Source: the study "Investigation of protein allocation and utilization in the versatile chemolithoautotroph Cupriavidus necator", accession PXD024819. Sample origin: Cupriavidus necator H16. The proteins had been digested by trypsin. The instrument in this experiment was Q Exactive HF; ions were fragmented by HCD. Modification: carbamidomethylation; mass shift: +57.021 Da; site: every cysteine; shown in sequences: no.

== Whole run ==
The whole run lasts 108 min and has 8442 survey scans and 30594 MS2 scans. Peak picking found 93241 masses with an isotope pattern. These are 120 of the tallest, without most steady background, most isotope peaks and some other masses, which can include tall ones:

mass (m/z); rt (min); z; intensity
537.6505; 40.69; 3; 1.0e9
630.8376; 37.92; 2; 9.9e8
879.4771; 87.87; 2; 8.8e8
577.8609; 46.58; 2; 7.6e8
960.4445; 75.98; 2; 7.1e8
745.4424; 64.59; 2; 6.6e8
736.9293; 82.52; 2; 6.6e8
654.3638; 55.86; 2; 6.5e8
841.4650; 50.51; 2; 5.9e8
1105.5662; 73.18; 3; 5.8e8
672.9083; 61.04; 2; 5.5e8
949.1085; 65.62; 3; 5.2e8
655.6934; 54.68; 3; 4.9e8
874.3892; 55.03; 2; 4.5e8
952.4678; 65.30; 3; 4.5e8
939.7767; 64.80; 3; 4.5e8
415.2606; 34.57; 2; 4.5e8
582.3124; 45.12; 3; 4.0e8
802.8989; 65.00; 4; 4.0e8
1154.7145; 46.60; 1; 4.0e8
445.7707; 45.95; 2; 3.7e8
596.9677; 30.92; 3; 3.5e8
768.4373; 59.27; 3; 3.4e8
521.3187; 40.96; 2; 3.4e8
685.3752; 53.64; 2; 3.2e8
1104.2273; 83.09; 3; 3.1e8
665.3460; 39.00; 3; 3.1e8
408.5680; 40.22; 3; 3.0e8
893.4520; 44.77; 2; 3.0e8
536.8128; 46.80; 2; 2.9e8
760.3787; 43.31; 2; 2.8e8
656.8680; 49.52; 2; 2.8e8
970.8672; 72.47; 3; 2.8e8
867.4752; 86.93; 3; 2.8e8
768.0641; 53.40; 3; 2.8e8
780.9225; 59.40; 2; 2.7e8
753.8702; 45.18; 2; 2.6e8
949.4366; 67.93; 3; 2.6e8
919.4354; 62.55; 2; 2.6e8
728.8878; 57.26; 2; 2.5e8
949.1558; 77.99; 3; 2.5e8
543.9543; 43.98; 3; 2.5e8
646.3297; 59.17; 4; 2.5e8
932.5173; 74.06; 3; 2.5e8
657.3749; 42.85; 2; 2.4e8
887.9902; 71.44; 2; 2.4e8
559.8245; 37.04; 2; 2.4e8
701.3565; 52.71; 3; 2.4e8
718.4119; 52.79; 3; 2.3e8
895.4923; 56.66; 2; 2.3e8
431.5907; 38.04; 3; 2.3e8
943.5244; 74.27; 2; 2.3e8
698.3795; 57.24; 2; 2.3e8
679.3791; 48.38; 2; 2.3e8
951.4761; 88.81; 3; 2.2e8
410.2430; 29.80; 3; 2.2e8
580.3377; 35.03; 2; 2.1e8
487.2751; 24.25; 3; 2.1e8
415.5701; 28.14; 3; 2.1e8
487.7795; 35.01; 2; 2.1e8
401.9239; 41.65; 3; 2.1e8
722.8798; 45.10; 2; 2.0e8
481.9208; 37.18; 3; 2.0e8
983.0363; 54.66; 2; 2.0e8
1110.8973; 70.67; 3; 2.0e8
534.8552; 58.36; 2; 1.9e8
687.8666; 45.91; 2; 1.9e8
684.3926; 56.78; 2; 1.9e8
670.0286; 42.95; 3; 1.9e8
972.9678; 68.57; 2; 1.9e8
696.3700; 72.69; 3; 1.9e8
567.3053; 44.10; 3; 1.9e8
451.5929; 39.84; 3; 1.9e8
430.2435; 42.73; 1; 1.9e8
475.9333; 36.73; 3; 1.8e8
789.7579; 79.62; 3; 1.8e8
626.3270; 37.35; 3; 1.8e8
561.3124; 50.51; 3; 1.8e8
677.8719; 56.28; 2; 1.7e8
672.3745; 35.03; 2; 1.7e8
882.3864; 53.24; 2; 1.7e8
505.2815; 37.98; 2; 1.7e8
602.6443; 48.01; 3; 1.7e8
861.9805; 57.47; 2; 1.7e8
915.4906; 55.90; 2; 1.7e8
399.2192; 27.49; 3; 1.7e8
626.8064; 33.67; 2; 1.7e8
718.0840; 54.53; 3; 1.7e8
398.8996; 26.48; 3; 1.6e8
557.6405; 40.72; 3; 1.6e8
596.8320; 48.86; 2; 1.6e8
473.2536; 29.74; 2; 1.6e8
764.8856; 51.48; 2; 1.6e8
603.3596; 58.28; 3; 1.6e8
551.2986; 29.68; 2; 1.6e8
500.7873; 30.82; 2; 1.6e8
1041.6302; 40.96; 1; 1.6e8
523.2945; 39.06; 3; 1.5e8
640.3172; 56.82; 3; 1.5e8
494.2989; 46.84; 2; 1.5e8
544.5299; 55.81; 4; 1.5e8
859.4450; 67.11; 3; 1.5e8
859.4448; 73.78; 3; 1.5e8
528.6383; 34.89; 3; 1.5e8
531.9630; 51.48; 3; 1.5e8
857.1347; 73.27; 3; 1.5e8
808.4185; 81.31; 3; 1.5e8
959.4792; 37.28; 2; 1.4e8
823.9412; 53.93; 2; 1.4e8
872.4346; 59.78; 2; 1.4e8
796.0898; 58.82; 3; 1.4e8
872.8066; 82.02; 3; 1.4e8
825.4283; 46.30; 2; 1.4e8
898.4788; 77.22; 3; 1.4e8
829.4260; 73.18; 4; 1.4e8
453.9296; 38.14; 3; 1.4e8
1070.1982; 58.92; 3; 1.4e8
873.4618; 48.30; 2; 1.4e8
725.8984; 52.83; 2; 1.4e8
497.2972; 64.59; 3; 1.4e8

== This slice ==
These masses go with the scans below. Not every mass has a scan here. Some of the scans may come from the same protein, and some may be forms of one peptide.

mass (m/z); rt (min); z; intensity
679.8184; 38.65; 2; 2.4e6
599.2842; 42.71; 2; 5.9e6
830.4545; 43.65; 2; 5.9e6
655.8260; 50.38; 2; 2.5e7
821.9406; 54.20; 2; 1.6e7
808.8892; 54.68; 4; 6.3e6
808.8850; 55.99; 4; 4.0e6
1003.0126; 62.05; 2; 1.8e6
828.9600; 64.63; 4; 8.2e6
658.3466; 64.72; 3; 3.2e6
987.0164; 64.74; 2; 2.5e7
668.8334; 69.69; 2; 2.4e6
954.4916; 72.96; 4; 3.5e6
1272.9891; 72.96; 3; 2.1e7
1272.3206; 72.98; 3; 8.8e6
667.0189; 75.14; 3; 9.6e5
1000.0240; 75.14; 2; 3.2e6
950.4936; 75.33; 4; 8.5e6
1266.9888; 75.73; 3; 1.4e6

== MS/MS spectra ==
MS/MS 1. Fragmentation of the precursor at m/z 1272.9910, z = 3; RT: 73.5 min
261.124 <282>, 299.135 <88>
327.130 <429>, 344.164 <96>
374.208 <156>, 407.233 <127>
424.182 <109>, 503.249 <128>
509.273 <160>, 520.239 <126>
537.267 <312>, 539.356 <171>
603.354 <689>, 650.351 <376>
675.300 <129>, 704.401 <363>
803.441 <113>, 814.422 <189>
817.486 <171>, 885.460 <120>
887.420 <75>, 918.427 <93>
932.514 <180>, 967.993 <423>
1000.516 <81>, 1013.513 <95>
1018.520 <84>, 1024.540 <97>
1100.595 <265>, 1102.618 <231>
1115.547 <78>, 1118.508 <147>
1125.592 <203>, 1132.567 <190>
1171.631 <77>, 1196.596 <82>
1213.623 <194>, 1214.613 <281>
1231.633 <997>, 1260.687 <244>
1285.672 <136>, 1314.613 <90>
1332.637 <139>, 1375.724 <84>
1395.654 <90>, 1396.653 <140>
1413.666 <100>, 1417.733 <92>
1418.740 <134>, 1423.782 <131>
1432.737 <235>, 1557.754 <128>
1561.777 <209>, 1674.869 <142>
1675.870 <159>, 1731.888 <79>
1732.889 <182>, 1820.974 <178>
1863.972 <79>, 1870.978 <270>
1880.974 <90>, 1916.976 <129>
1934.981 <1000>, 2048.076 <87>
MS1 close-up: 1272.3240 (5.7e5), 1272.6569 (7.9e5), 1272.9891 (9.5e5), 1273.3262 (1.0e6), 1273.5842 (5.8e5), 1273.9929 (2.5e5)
Best hit: ITVNQDFSLNVPDNPIIPYIEGDGTGLDITPVM[Oxidation]IK at M+2
Chance of being right: 99%
Source protein: Isocitrate dehydrogenase [NADP] (icd1, Q0K790)
Peak annotations: 407.233 y3; 603.354 y5; 704.401 y6; 817.486 y7; 932.514 y8; 1102.618 y10; 1260.687 y12; 1375.724 y13; 1432.737 y14; 1561.777 y15; 1674.869 y16; 1934.981 y18; 967.993 y18++; 2048.076 y19; 1024.540 y19++; 1018.520 b9; 1132.567 b10; 1231.633 b11; 1557.754 b14; 1880.974 b17; 539.356 y5-CH4SO; 1870.978 y18-CH4SO; 1916.976 y18-H2O; 887.420 b8-H2O; 1000.516 b9-H2O; 1115.547 b10-NH3; 1213.623 b11-H2O; 1214.613 b11-NH3; 261.124 int(PY); 327.130 int(PDN); 344.164 int(PVM[Oxidation]); 374.208 int(IPY); 424.182 int(PDNP); 503.249 int(PYIE); 537.267 int(PDNPI); 650.351 int(PDNPII); 675.300 int(PYIEGD); 1675.870 y16 isotope

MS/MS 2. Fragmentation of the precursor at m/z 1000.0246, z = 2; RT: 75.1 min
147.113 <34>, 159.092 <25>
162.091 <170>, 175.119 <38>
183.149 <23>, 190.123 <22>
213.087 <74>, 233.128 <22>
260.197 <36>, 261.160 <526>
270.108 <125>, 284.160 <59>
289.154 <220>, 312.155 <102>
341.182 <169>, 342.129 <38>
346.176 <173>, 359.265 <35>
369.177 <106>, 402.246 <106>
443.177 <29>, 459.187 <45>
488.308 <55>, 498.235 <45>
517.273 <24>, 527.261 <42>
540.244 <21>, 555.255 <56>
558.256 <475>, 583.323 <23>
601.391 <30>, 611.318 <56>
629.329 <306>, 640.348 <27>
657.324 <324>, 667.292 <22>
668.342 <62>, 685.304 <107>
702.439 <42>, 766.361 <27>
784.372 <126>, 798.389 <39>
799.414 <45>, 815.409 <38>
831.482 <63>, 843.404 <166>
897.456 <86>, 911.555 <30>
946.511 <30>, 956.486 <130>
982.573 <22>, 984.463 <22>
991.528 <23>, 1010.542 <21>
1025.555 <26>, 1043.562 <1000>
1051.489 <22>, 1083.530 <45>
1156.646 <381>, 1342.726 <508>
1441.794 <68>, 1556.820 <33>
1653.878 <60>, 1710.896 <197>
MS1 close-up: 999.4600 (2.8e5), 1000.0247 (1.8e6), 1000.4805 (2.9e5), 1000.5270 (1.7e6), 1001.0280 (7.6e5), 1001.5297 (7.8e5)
Best hit: [Delta:H(2)C(2)]-VYGPDVWLPDETLEVLK
Chance of being right: 90%
Source protein: Isocitrate dehydrogenase [NADP] (icd1, Q0K790)
Peak annotations: 147.113 y1; 260.197 y2; 359.265 y3; 488.308 y4; 601.391 y5; 702.439 y6; 831.482 y7; 946.511 y8; 1043.562 y9; 1156.646 y10; 1342.726 y11; 1441.794 y12; 1556.820 y13; 1653.878 y14; 1710.896 y15; 289.154 b2; 346.176 b3; 558.256 b5; 657.324 b6; 843.404 b7; 956.486 b8; 1025.555 y9-H2O; 540.244 b5-H2O; 261.160 a2; 629.329 a6; 815.409 a7; 213.087 int(PD); 270.108 int(GPD); 312.155 int(PDV); 342.129 int(PDE); 369.177 int(GPDV); 443.177 int(PDET); 498.235 int(PDVW); 611.318 int(PDVWL); 685.304 int(PDETLE); 159.092 Imm-W

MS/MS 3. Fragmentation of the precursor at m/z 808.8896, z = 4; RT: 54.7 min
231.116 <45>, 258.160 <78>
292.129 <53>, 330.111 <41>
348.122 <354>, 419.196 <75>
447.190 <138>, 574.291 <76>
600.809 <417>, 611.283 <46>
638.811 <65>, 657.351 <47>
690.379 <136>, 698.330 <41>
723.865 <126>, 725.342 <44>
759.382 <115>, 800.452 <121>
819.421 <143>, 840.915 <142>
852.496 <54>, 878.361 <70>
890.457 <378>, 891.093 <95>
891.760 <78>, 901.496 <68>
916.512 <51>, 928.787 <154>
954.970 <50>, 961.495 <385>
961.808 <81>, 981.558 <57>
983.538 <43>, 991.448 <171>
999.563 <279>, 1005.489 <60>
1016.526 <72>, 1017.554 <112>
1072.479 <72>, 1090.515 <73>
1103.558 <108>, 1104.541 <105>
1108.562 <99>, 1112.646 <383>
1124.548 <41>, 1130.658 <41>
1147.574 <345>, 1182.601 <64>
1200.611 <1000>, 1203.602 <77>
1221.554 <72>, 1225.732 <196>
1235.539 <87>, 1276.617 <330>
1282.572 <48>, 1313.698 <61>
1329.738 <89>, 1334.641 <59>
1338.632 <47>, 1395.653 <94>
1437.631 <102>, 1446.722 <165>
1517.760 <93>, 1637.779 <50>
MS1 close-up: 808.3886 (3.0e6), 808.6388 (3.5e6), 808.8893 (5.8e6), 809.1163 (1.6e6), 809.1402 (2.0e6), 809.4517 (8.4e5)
Best hit: TDMVIFRENSEDIYAGIEWAAESEQAKK at M+2
Chance of being right: 99%
Source protein: Isocitrate dehydrogenase [NADP] (icd1, Q0K790)
Peak annotations: 690.379 y6; 819.421 y7; 890.457 y8; 961.495 y9; 1147.574 y10; 574.291 y10++; 1276.617 y11; 638.811 y11++; 1446.722 y13; 723.865 y13++; 1517.760 y14; 759.382 y14++; 840.915 y15++; 954.970 y17++; 891.093 y23+++; 928.787 y24+++; 961.808 y25+++; 1005.489 y26+++; 348.122 b3; 447.190 b4; 1437.631 b12; 330.111 b3-H2O; 419.196 a4; 231.116 int(MV); 292.129 int(YAG)

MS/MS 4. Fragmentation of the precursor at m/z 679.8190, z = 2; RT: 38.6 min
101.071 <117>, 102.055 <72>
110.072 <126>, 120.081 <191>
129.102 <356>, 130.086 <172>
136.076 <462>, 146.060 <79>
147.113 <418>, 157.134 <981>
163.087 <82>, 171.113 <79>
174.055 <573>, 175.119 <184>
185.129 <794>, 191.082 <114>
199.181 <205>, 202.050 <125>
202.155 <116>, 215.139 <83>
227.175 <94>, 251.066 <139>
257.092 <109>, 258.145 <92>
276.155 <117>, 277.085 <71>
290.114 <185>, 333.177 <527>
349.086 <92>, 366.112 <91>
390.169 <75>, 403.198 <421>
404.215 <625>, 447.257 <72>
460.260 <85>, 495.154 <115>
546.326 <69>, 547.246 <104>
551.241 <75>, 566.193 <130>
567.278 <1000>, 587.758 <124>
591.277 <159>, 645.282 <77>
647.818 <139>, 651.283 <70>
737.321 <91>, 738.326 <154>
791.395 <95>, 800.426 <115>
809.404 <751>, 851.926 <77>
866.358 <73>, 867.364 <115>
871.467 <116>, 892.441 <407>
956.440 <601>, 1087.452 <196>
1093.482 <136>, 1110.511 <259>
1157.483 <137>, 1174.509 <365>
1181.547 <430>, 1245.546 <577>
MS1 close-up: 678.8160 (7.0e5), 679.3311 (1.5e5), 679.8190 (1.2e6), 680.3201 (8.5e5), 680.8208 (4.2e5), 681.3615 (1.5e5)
Best hit: IAW[Dioxidation]M[Oxidation]EIYAGEK
Chance of being right: 90%
Source protein: Isocitrate dehydrogenase [NADP] (icd1, Q0K790)
Peak annotations: 147.113 y1; 276.155 y2; 333.177 y3; 404.215 y4; 567.278 y5; 809.404 y7; 956.440 y8; 1174.509 y9; 587.758 y9++; 1245.546 y10; 185.129 b2; 403.198 b3; 129.102 y1-H2O; 130.086 y1-NH3; 258.145 y2-H2O; 791.395 y7-H2O; 892.441 y8-CH4SO; 1110.511 y9-CH4SO; 1157.483 y9-NH3; 1181.547 y10-CH4SO; 157.134 a2; 647.818 prec-CH4SO++; 277.085 int(M[Oxidation]E); 290.114 int(AW[Dioxidation]); 366.112 int(W[Dioxidation]M[Oxidation]); 390.169 int(M[Oxidation]EI); 495.154 int(W[Dioxidation]M[Oxidation]E); 566.193 int(AW[Dioxidation]M[Oxidation]E); 102.055 Imm-E; 136.076 Imm-Y

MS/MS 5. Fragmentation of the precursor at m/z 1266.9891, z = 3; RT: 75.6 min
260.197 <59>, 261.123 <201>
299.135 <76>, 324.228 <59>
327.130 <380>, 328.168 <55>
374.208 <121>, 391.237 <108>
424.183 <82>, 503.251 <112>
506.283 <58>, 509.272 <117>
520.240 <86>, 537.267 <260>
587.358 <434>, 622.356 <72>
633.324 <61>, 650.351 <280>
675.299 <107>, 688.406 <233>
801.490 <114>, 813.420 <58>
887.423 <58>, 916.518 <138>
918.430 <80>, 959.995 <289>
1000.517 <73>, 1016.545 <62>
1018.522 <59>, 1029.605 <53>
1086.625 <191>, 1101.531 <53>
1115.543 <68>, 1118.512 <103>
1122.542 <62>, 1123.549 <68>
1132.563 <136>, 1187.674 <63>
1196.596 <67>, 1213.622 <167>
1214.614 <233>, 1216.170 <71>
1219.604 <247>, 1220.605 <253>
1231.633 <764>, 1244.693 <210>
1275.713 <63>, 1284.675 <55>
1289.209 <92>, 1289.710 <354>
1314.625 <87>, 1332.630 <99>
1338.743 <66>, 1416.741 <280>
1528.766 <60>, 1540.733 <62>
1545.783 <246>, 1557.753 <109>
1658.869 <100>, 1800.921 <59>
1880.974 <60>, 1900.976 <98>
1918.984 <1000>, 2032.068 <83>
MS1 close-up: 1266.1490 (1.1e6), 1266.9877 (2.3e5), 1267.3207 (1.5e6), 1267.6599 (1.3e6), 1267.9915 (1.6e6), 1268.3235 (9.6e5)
Best hit: ITVNQDFSLNVPDNPIIPYIEGDGTGLDITPVMIK
Chance of being right: 99%
Source protein: Isocitrate dehydrogenase [NADP] (icd1, Q0K790)
Peak annotations: 260.197 y2; 391.237 y3; 587.358 y5; 688.406 y6; 801.490 y7; 916.518 y8; 1029.605 y9; 1086.625 y10; 1187.674 y11; 1244.693 y12; 1416.741 y14; 1545.783 y15; 1658.869 y16; 1918.984 y18; 959.995 y18++; 2032.068 y19; 1016.545 y19++; 1284.675 y24++; 1018.522 b9; 1132.563 b10; 1231.633 b11; 1557.753 b14; 1880.974 b17; 374.208 y3-NH3; 1528.766 y15-NH3; 1900.976 y18-H2O; 887.423 b8-H2O; 1000.517 b9-H2O; 1115.543 b10-NH3; 1213.622 b11-H2O; 1214.614 b11-NH3; 1540.733 b14-NH3; 261.123 int(PY); 324.228 int(PII); 327.130 int(PDN); 328.168 int(PVM); 424.183 int(PDNP); 503.251 int(PYIE); 537.267 int(PDNPI); 650.351 int(PDNPII); 675.299 int(PYIEGD)

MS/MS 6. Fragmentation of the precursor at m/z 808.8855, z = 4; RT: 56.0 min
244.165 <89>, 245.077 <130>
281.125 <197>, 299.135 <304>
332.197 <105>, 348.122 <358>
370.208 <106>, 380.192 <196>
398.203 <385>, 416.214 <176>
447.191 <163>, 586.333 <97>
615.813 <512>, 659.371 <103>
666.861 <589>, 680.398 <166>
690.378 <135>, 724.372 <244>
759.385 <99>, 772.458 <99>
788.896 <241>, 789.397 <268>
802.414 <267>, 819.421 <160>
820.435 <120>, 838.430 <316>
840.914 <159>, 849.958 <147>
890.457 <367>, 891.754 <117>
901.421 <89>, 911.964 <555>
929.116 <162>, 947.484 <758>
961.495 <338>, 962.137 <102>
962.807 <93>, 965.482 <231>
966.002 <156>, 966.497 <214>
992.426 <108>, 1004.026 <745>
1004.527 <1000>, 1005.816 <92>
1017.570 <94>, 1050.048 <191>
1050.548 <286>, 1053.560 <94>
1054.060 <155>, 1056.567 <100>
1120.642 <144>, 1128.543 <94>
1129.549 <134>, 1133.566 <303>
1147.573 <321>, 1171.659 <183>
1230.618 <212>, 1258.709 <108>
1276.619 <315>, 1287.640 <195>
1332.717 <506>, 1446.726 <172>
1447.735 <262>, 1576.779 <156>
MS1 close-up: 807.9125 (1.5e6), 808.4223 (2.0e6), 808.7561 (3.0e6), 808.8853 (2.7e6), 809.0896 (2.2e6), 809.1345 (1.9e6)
Best hit: TDMVIFREN[Deamidated]SEDIYAGIEWAAESEQAKK at M+1
Chance of being right: 85%
Source protein: Isocitrate dehydrogenase [NADP] (icd1, Q0K790)
Peak annotations: 690.378 y6; 819.421 y7; 890.457 y8; 961.495 y9; 1147.573 y10; 1276.619 y11; 1446.726 y13; 759.385 y14++; 840.914 y15++; 929.116 y24+++; 962.137 y25+++; 1005.816 y26+++; 348.122 b3; 447.191 b4; 1447.735 y13 isotope

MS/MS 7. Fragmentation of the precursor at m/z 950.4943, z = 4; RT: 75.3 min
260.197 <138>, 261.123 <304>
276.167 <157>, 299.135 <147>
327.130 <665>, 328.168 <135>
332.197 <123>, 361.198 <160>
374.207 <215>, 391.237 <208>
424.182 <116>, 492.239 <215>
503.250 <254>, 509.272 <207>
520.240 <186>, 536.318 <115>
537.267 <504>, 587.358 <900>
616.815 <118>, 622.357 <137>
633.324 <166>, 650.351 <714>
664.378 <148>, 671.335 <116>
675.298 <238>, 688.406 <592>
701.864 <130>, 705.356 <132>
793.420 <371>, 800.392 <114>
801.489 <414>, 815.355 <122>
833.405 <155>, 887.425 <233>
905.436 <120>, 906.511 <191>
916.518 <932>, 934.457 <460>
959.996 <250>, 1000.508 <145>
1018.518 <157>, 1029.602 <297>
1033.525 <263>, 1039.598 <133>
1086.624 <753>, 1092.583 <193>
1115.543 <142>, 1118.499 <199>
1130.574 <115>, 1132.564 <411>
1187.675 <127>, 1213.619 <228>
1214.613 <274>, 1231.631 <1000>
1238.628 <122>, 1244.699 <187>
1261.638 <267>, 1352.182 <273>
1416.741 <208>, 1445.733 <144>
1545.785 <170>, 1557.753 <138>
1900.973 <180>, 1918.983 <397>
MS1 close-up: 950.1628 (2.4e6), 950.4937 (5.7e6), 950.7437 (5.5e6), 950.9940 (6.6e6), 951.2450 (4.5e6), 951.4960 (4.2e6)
Same neutral mass as scan 5, at another charge and at about the same time. Shared peaks include that scan's y9, y10, y11, y12, y14, y15, y18 and y18++.
Best hit: ITVNQDFSLNVPDNPIIPYIEGDGTGLDITPVMIK
Chance of being right: 99%
Source protein: Isocitrate dehydrogenase [NADP] (icd1, Q0K790)
Peak annotations: 260.197 y2; 391.237 y3; 587.358 y5; 688.406 y6; 801.489 y7; 916.518 y8; 1029.602 y9; 1086.624 y10; 1187.675 y11; 1244.699 y12; 1416.741 y14; 1545.785 y15; 1918.983 y18; 959.996 y18++; 671.335 b6; 905.436 b8; 1018.518 b9; 1132.564 b10; 1231.631 b11; 1557.753 b14; 374.207 y3-NH3; 1900.973 y18-H2O; 800.392 b7-H2O; 887.425 b8-H2O; 1000.508 b9-H2O; 1115.543 b10-NH3; 1213.619 b11-H2O; 1214.613 b11-NH3; 261.123 int(PY); 327.130 int(PDN); 328.168 int(PVM); 424.182 int(PDNP); 503.250 int(PYIE); 537.267 int(PDNPI); 650.351 int(PDNPII); 675.298 int(PYIEGD)

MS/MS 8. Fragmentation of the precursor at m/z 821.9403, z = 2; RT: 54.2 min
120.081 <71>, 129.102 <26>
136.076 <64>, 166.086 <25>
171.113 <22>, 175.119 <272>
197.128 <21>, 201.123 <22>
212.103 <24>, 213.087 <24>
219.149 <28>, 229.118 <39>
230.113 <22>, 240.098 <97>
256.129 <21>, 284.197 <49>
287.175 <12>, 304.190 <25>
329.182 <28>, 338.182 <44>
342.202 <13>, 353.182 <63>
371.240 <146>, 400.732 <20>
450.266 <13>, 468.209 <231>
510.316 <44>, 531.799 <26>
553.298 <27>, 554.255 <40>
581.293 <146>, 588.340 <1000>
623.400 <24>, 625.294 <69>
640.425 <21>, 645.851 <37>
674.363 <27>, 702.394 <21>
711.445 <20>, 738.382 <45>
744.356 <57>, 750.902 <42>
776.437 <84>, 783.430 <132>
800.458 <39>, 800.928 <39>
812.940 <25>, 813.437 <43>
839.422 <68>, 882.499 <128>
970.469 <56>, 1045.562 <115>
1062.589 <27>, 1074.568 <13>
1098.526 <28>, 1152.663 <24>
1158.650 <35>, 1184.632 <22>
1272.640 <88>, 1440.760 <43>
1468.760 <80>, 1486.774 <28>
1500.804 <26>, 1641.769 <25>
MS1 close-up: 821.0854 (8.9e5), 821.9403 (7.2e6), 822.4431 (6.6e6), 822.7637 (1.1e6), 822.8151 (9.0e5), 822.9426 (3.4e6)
Best hit: [Gln->pyro-Glu]-QQLDLYVCLRPVR
Chance of being right: 99%
Source protein: Isocitrate dehydrogenase [NADP] (icd1, Q0K790)
Peak annotations: 175.119 y1; 371.240 y3; 640.425 y5; 800.458 y6; 400.732 y6++; 450.266 y7++; 1062.589 y8; 531.799 y8++; 588.340 y9++; 645.851 y10++; 702.394 y11++; 240.098 b2; 353.182 b3; 468.209 b4; 581.293 b5; 744.356 b6; 1272.640 b10; 1468.760 b12; 510.316 y4-NH3; 623.400 y5-NH3; 783.430 y6-NH3; 882.499 y7-NH3; 1045.562 y8-NH3; 1158.650 y9-NH3; 1098.526 b9-H2O; 212.103 a2; 553.298 a5; 1440.760 a12; 812.940 prec-H2O++; 197.128 int(PV); 201.123 int(LD-CO); 229.118 int(LD); 342.202 int(LDL); 136.076 Imm-Y; 813.437 prec-H2O++ isotope

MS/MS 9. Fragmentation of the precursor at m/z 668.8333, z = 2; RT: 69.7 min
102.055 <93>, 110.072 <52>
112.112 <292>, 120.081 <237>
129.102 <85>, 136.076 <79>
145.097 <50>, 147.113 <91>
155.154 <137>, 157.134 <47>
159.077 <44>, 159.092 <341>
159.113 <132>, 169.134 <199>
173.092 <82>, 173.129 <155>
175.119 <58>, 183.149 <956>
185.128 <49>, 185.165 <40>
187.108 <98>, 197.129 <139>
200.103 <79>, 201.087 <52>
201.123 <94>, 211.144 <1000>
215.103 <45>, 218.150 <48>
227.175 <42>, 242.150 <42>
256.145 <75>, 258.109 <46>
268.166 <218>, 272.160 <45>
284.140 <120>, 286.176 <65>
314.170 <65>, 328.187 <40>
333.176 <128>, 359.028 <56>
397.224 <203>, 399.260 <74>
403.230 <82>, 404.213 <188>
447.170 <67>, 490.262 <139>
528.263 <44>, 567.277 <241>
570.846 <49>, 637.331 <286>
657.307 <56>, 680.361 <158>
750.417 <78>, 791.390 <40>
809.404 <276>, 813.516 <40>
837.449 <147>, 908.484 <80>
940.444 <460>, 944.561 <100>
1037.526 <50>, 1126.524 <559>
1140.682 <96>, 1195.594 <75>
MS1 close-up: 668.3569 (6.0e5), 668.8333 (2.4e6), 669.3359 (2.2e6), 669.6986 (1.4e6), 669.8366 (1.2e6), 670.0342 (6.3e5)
Relative to scan 4, this peptide measures about 21.97 Da lighter. The peaks in common include that scan's y1, y3, y4, y5 and y7.
Best hit: [Delta:H(2)C(2)]-IAWMEIYAGEK
Chance of being right: 85%
Source protein: Isocitrate dehydrogenase [NADP] (icd1, Q0K790)
Peak annotations: 147.113 y1; 333.176 y3; 404.213 y4; 567.277 y5; 284.140 y5++; 680.361 y6; 809.404 y7; 940.444 y8; 1126.524 y9; 211.144 b2; 397.224 b3; 528.263 b4; 657.307 b5; 129.102 y1-H2O; 791.390 y7-H2O; 112.112 a1; 183.149 a2; 258.109 int(AGE); 447.170 int(WME); 102.055 Imm-E; 136.076 Imm-Y; 159.092 Imm-W

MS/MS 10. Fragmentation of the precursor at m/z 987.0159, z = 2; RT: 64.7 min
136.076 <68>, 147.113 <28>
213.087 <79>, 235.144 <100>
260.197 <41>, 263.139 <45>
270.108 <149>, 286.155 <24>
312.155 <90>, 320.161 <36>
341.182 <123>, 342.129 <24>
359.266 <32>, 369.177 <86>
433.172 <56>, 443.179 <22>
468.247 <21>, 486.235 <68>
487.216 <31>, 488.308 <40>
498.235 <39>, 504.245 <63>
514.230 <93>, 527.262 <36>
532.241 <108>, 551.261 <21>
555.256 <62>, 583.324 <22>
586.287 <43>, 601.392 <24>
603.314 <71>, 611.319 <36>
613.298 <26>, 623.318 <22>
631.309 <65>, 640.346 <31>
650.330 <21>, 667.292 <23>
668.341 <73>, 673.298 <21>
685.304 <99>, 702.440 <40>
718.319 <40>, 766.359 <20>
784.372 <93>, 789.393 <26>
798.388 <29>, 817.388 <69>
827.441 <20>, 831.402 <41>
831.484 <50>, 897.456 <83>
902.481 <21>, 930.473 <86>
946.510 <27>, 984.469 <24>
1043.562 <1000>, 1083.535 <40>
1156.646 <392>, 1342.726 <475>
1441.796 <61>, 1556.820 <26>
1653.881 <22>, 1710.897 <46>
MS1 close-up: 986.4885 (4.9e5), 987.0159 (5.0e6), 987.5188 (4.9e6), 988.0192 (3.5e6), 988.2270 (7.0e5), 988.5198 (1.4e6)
Against scan 2, the neutral mass is about 26.02 Da lighter. Shared peaks include that scan's y8, y9, y10, y11, y12, y13, y14 and y15. Shifted by that mass: that scan's b2 to 263.139, b3 to 320.161, b5 to 532.241, b6 to 631.309, b7 to 817.388.
Best hit: VYGPDVWLPDETLEVLK
Chance of being right: 99%
Source protein: Isocitrate dehydrogenase [NADP] (icd1, Q0K790)
Peak annotations: 147.113 y1; 260.197 y2; 359.266 y3; 488.308 y4; 601.392 y5; 702.440 y6; 831.484 y7; 946.510 y8; 1043.562 y9; 1156.646 y10; 1342.726 y11; 1441.796 y12; 1556.820 y13; 1653.881 y14; 827.441 y14++; 1710.897 y15; 263.139 b2; 320.161 b3; 532.241 b5; 631.309 b6; 817.388 b7; 930.473 b8; 514.230 b5-H2O; 613.298 b6-H2O; 235.144 a2; 504.245 a5; 603.314 a6; 789.393 a7; 902.481 a8; 213.087 int(PD); 270.108 int(GPD); 286.155 int(VW); 312.155 int(PDV); 342.129 int(PDE); 369.177 int(GPDV); 433.172 int(YGPD); 443.179 int(PDET); 498.235 int(PDVW); 611.319 int(PDVWL); 685.304 int(PDETLE); 136.076 Imm-Y

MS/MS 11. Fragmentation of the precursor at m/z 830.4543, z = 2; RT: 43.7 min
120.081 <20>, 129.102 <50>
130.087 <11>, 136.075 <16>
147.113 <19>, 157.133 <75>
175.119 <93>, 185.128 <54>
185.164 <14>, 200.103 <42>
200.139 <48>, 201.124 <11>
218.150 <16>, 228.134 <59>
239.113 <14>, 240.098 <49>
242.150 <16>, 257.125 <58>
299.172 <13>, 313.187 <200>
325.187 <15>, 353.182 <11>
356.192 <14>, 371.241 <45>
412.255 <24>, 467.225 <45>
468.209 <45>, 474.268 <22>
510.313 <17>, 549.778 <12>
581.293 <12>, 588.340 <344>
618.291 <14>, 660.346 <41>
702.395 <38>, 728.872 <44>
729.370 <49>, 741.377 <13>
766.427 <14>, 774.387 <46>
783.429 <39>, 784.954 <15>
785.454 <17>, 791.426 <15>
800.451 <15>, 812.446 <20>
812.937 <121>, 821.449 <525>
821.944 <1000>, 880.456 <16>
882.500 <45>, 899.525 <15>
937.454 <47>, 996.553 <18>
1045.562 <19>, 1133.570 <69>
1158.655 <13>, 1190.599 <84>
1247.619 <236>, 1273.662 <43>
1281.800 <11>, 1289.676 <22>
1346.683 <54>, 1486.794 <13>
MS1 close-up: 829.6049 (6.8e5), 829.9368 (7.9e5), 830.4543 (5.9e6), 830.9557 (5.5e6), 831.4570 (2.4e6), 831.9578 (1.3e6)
Against scan 8, this peptide measures about 17.03 Da heavier. The peaks in common include scan 8's y1, y3, y6, y9++ and y11++. Moved by the same mass: scan 8's b2 to 257.125, b10 to 1289.676.
Best hit: QQLDLYVCLRPVR
Chance of being right: 99%
Source protein: Isocitrate dehydrogenase [NADP] (icd1, Q0K790)
Peak annotations: 175.119 y1; 371.241 y3; 800.451 y6; 899.525 y7; 588.340 y9++; 702.395 y11++; 766.427 y12++; 257.125 b2; 1133.570 b9; 1289.676 b10; 510.313 y4-NH3; 783.429 y6-NH3; 882.500 y7-NH3; 1045.562 y8-NH3; 1158.655 y9-NH3; 1273.662 y10-NH3; 239.113 b2-H2O; 240.098 b2-NH3; 353.182 b3-NH3; 467.225 b4-H2O; 468.209 b4-NH3; 581.293 b5-NH3; 821.449 prec-H2O++; 821.944 prec-NH3++; 242.150 int(QL); 136.075 Imm-Y
Likely interfering peptide: AIQVGGPVYNWGQAAK [z=2] - 147.113 y1; 185.128 b2; 218.150 y2; 313.187 b3; 412.255 b4; 474.268 y5; 660.346 y6; 774.387 y7; 937.454 y8; 1190.599 y11; 1247.619 y12; 1346.683 y13

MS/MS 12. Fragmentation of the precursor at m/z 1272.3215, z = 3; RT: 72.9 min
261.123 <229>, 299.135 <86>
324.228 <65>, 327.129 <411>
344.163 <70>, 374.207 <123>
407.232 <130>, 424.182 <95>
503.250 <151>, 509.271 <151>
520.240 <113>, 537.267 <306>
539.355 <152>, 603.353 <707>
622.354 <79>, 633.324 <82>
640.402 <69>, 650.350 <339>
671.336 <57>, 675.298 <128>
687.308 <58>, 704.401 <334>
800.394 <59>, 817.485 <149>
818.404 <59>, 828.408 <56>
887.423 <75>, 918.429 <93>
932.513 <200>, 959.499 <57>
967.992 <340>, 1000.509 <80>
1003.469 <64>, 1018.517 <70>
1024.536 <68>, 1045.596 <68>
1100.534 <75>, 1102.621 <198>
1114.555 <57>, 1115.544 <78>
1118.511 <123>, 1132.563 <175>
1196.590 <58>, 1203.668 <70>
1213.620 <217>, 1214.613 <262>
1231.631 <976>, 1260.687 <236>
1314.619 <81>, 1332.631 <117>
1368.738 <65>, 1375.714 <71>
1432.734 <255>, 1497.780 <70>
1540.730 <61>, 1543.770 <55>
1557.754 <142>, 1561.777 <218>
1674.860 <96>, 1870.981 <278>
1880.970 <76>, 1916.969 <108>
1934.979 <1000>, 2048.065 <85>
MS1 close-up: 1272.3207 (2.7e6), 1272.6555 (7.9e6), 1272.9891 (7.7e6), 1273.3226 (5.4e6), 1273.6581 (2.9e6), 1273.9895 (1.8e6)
Relative to scan 7, the neutral mass is about 15.99 Da heavier. Recurring here: scan 7's b6, b9, b10, b11 and b14. Moved by the same mass: that scan's y3 to 407.232, y5 to 603.353, y6 to 704.401, y7 to 817.485, y8 to 932.513.
Best hit: ITVNQDFSLNVPDNPIIPYIEGDGTGLDITPVM[Oxidation]IK
Chance of being right: 99%
Source protein: Isocitrate dehydrogenase [NADP] (icd1, Q0K790)
Peak annotations: 407.232 y3; 603.353 y5; 704.401 y6; 817.485 y7; 932.513 y8; 1045.596 y9; 1102.621 y10; 1203.668 y11; 1260.687 y12; 1375.714 y13; 1432.734 y14; 1561.777 y15; 1674.860 y16; 1934.979 y18; 967.992 y18++; 2048.065 y19; 1024.536 y19++; 671.336 b6; 818.404 b7; 1018.517 b9; 1132.563 b10; 1231.631 b11; 1557.754 b14; 1880.970 b17; 539.355 y5-CH4SO; 640.402 y6-CH4SO; 1368.738 y14-CH4SO; 1497.780 y15-CH4SO; 1543.770 y15-H2O; 1870.981 y18-CH4SO; 1916.969 y18-H2O; 800.394 b7-H2O; 887.423 b8-H2O; 1000.509 b9-H2O; 1114.555 b10-H2O; 1115.544 b10-NH3; 1213.620 b11-H2O; 1214.613 b11-NH3; 1540.730 b14-NH3; 261.123 int(PY); 324.228 int(PII); 327.129 int(PDN); 344.163 int(PVM[Oxidation]); 374.207 int(IPY); 424.182 int(PDNP); 503.250 int(PYIE); 537.267 int(PDNPI); 650.350 int(PDNPII); 675.298 int(PYIEGD)

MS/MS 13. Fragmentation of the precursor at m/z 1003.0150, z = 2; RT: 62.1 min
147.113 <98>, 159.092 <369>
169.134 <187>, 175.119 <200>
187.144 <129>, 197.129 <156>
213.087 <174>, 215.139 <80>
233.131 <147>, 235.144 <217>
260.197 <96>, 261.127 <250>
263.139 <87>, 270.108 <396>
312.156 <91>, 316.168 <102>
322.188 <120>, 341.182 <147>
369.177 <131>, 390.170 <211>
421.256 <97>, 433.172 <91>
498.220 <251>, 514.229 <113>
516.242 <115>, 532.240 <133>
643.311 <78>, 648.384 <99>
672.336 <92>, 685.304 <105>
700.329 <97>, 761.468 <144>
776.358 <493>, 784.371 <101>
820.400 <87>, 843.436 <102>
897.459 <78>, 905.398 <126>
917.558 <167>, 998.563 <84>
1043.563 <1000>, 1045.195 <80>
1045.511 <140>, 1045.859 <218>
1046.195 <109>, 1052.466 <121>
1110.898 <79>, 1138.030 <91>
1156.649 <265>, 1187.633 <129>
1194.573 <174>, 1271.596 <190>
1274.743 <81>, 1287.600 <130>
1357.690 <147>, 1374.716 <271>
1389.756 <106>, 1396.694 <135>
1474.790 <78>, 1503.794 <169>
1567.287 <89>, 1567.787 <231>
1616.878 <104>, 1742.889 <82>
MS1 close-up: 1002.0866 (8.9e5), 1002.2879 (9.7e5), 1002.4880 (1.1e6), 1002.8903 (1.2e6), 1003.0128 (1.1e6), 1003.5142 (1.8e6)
Compared with scan 10, this peptide measures about 32.00 Da heavier. Shared peaks include scan 10's b2, b5, y1, y2, y9 and y10. Moved by the same mass, divided by the ion's charge: scan 10's y11 to 1374.716, y14++ to 843.436, y15 to 1742.889.
Best hit: VYGPDVW[Dioxidation]LPDETLEVLK
Chance of being right: 90%
Source protein: Isocitrate dehydrogenase [NADP] (icd1, Q0K790)
Peak annotations: 147.113 y1; 260.197 y2; 1043.563 y9; 1156.649 y10; 1374.716 y11; 843.436 y14++; 1742.889 y15; 263.139 b2; 532.240 b5; 1357.690 y11-NH3; 514.229 b5-H2O; 235.144 a2; 270.108 int(GPD); 312.156 int(PDV); 369.177 int(GPDV); 433.172 int(DVW[Dioxidation]); 643.311 int(PDVW[Dioxidation]L); 685.304 int(PDETLE); 159.092 Imm-W

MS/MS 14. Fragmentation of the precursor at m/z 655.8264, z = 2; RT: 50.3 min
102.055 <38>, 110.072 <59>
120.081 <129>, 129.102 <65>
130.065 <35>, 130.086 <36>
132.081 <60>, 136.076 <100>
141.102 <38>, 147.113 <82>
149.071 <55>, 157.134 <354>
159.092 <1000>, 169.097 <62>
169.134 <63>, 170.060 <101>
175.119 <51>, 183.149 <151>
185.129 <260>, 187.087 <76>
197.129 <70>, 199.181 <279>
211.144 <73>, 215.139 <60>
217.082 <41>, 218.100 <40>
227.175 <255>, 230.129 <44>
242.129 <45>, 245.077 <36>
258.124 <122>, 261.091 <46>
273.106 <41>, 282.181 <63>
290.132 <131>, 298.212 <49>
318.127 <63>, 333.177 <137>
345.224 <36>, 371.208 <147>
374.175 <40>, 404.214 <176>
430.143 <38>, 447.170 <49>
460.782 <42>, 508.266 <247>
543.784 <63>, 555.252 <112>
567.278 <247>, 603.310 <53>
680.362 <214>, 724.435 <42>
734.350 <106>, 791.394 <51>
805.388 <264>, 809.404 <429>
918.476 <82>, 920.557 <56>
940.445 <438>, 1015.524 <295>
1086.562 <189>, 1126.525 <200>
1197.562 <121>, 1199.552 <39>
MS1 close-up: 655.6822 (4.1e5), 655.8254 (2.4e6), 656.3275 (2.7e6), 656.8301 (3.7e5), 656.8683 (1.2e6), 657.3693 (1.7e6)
Relative to scan 9, this peptide measures about 26.01 Da lighter. Recurring here: scan 9's y1, y3, y4, y5, y6, y7, y8 and y9. Moved by the same mass: scan 9's b2 to 185.129, b3 to 371.208.
Best hit: IAWMEIYAGEK
Chance of being right: 99%
Source protein: Isocitrate dehydrogenase [NADP] (icd1, Q0K790)
Peak annotations: 147.113 y1; 333.177 y3; 404.214 y4; 567.278 y5; 680.362 y6; 809.404 y7; 940.445 y8; 1126.525 y9; 1197.562 y10; 185.129 b2; 371.208 b3; 129.102 y1-H2O; 130.086 y1-NH3; 791.394 y7-H2O; 555.252 y9-NH3++; 157.134 a2; 230.129 int(AW-CO); 258.124 int(AW); 261.091 int(ME); 290.132 int(WM-CO); 318.127 int(WM); 374.175 int(MEI); 447.170 int(WME); 102.055 Imm-E; 136.076 Imm-Y; 159.092 Imm-W

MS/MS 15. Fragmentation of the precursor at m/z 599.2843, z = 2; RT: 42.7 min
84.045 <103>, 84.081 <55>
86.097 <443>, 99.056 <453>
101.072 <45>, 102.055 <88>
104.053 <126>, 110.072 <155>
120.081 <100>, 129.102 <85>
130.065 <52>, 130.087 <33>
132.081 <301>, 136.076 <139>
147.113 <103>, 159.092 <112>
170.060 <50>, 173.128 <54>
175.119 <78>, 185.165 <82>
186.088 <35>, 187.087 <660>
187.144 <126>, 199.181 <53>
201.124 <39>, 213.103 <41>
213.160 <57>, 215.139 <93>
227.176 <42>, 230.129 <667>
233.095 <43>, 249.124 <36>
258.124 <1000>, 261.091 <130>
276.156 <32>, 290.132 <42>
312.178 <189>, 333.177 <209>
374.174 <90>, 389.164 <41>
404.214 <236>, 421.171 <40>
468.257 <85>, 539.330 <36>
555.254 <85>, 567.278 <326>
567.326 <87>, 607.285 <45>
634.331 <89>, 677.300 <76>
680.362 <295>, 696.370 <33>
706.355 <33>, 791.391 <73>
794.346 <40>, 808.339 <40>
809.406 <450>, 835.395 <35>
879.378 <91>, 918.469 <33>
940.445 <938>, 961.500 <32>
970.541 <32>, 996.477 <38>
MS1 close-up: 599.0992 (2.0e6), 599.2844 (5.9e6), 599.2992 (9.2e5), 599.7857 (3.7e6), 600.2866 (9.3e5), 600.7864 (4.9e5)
Against scan 14, this peptide measures about 113.08 Da lighter. Recurring here: scan 14's y1, y3, y4, y5, y6, y7 and y8. Shifted by that mass: that scan's b3 to 258.124 (b2 here).
Best hit: AWMEIYAGEK
Chance of being right: 99%
Source protein: Isocitrate dehydrogenase [NADP] (icd1, Q0K790)
Peak annotations: 147.113 y1; 276.156 y2; 333.177 y3; 404.214 y4; 567.278 y5; 680.362 y6; 809.406 y7; 940.445 y8; 258.124 b2; 389.164 b3; 129.102 y1-H2O; 130.087 y1-NH3; 791.391 y7-H2O; 555.254 y9-NH3++; 230.129 a2; 233.095 int(ME-CO); 261.091 int(ME); 374.174 int(MEI); 421.171 int(YAGE); 84.045 Imm-E-H2O; 84.081 Imm-K-NH3; 86.097 Imm-L/I; 102.055 Imm-E; 104.053 Imm-M; 136.076 Imm-Y; 159.092 Imm-W

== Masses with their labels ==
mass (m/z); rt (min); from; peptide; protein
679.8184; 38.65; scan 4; IAW[Dioxidation]M[Oxidation]EIYAGEK; icd1
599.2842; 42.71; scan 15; AWMEIYAGEK; icd1
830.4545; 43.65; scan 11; QQLDLYVCLRPVR; icd1
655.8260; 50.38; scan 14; IAWMEIYAGEK; icd1
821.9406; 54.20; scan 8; [Gln->pyro-Glu]-QQLDLYVCLRPVR; icd1
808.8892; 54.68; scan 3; TDMVIFRENSEDIYAGIEWAAESEQAKK at M+2; icd1
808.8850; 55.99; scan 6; TDMVIFREN[Deamidated]SEDIYAGIEWAAESEQAKK at M+1; icd1
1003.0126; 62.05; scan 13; VYGPDVW[Dioxidation]LPDETLEVLK; icd1
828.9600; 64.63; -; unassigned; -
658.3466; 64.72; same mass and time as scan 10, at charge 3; VYGPDVWLPDETLEVLK; icd1
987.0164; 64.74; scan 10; VYGPDVWLPDETLEVLK; icd1
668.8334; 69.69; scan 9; [Delta:H(2)C(2)]-IAWMEIYAGEK; icd1
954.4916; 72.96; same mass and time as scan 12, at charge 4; ITVNQDFSLNVPDNPIIPYIEGDGTGLDITPVM[Oxidation]IK; icd1
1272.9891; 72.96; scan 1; ITVNQDFSLNVPDNPIIPYIEGDGTGLDITPVM[Oxidation]IK at M+2; icd1
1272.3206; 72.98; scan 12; ITVNQDFSLNVPDNPIIPYIEGDGTGLDITPVM[Oxidation]IK; icd1
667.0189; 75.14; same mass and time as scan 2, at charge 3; [Delta:H(2)C(2)]-VYGPDVWLPDETLEVLK; icd1
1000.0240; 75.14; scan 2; [Delta:H(2)C(2)]-VYGPDVWLPDETLEVLK; icd1
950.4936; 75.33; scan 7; ITVNQDFSLNVPDNPIIPYIEGDGTGLDITPVMIK; icd1
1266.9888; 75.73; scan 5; ITVNQDFSLNVPDNPIIPYIEGDGTGLDITPVMIK; icd1

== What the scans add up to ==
- Scans 1, 2, 3, 4, 5, 6, 7, 8, 9, 10, 11, 12, 13, 14 and 15: 6 peptides of Isocitrate dehydrogenase [NADP] (icd1, Q0K790). These scans cover residues 13-47, 63-73, 77-93, 120-132 and 147-174 of its 416 residues.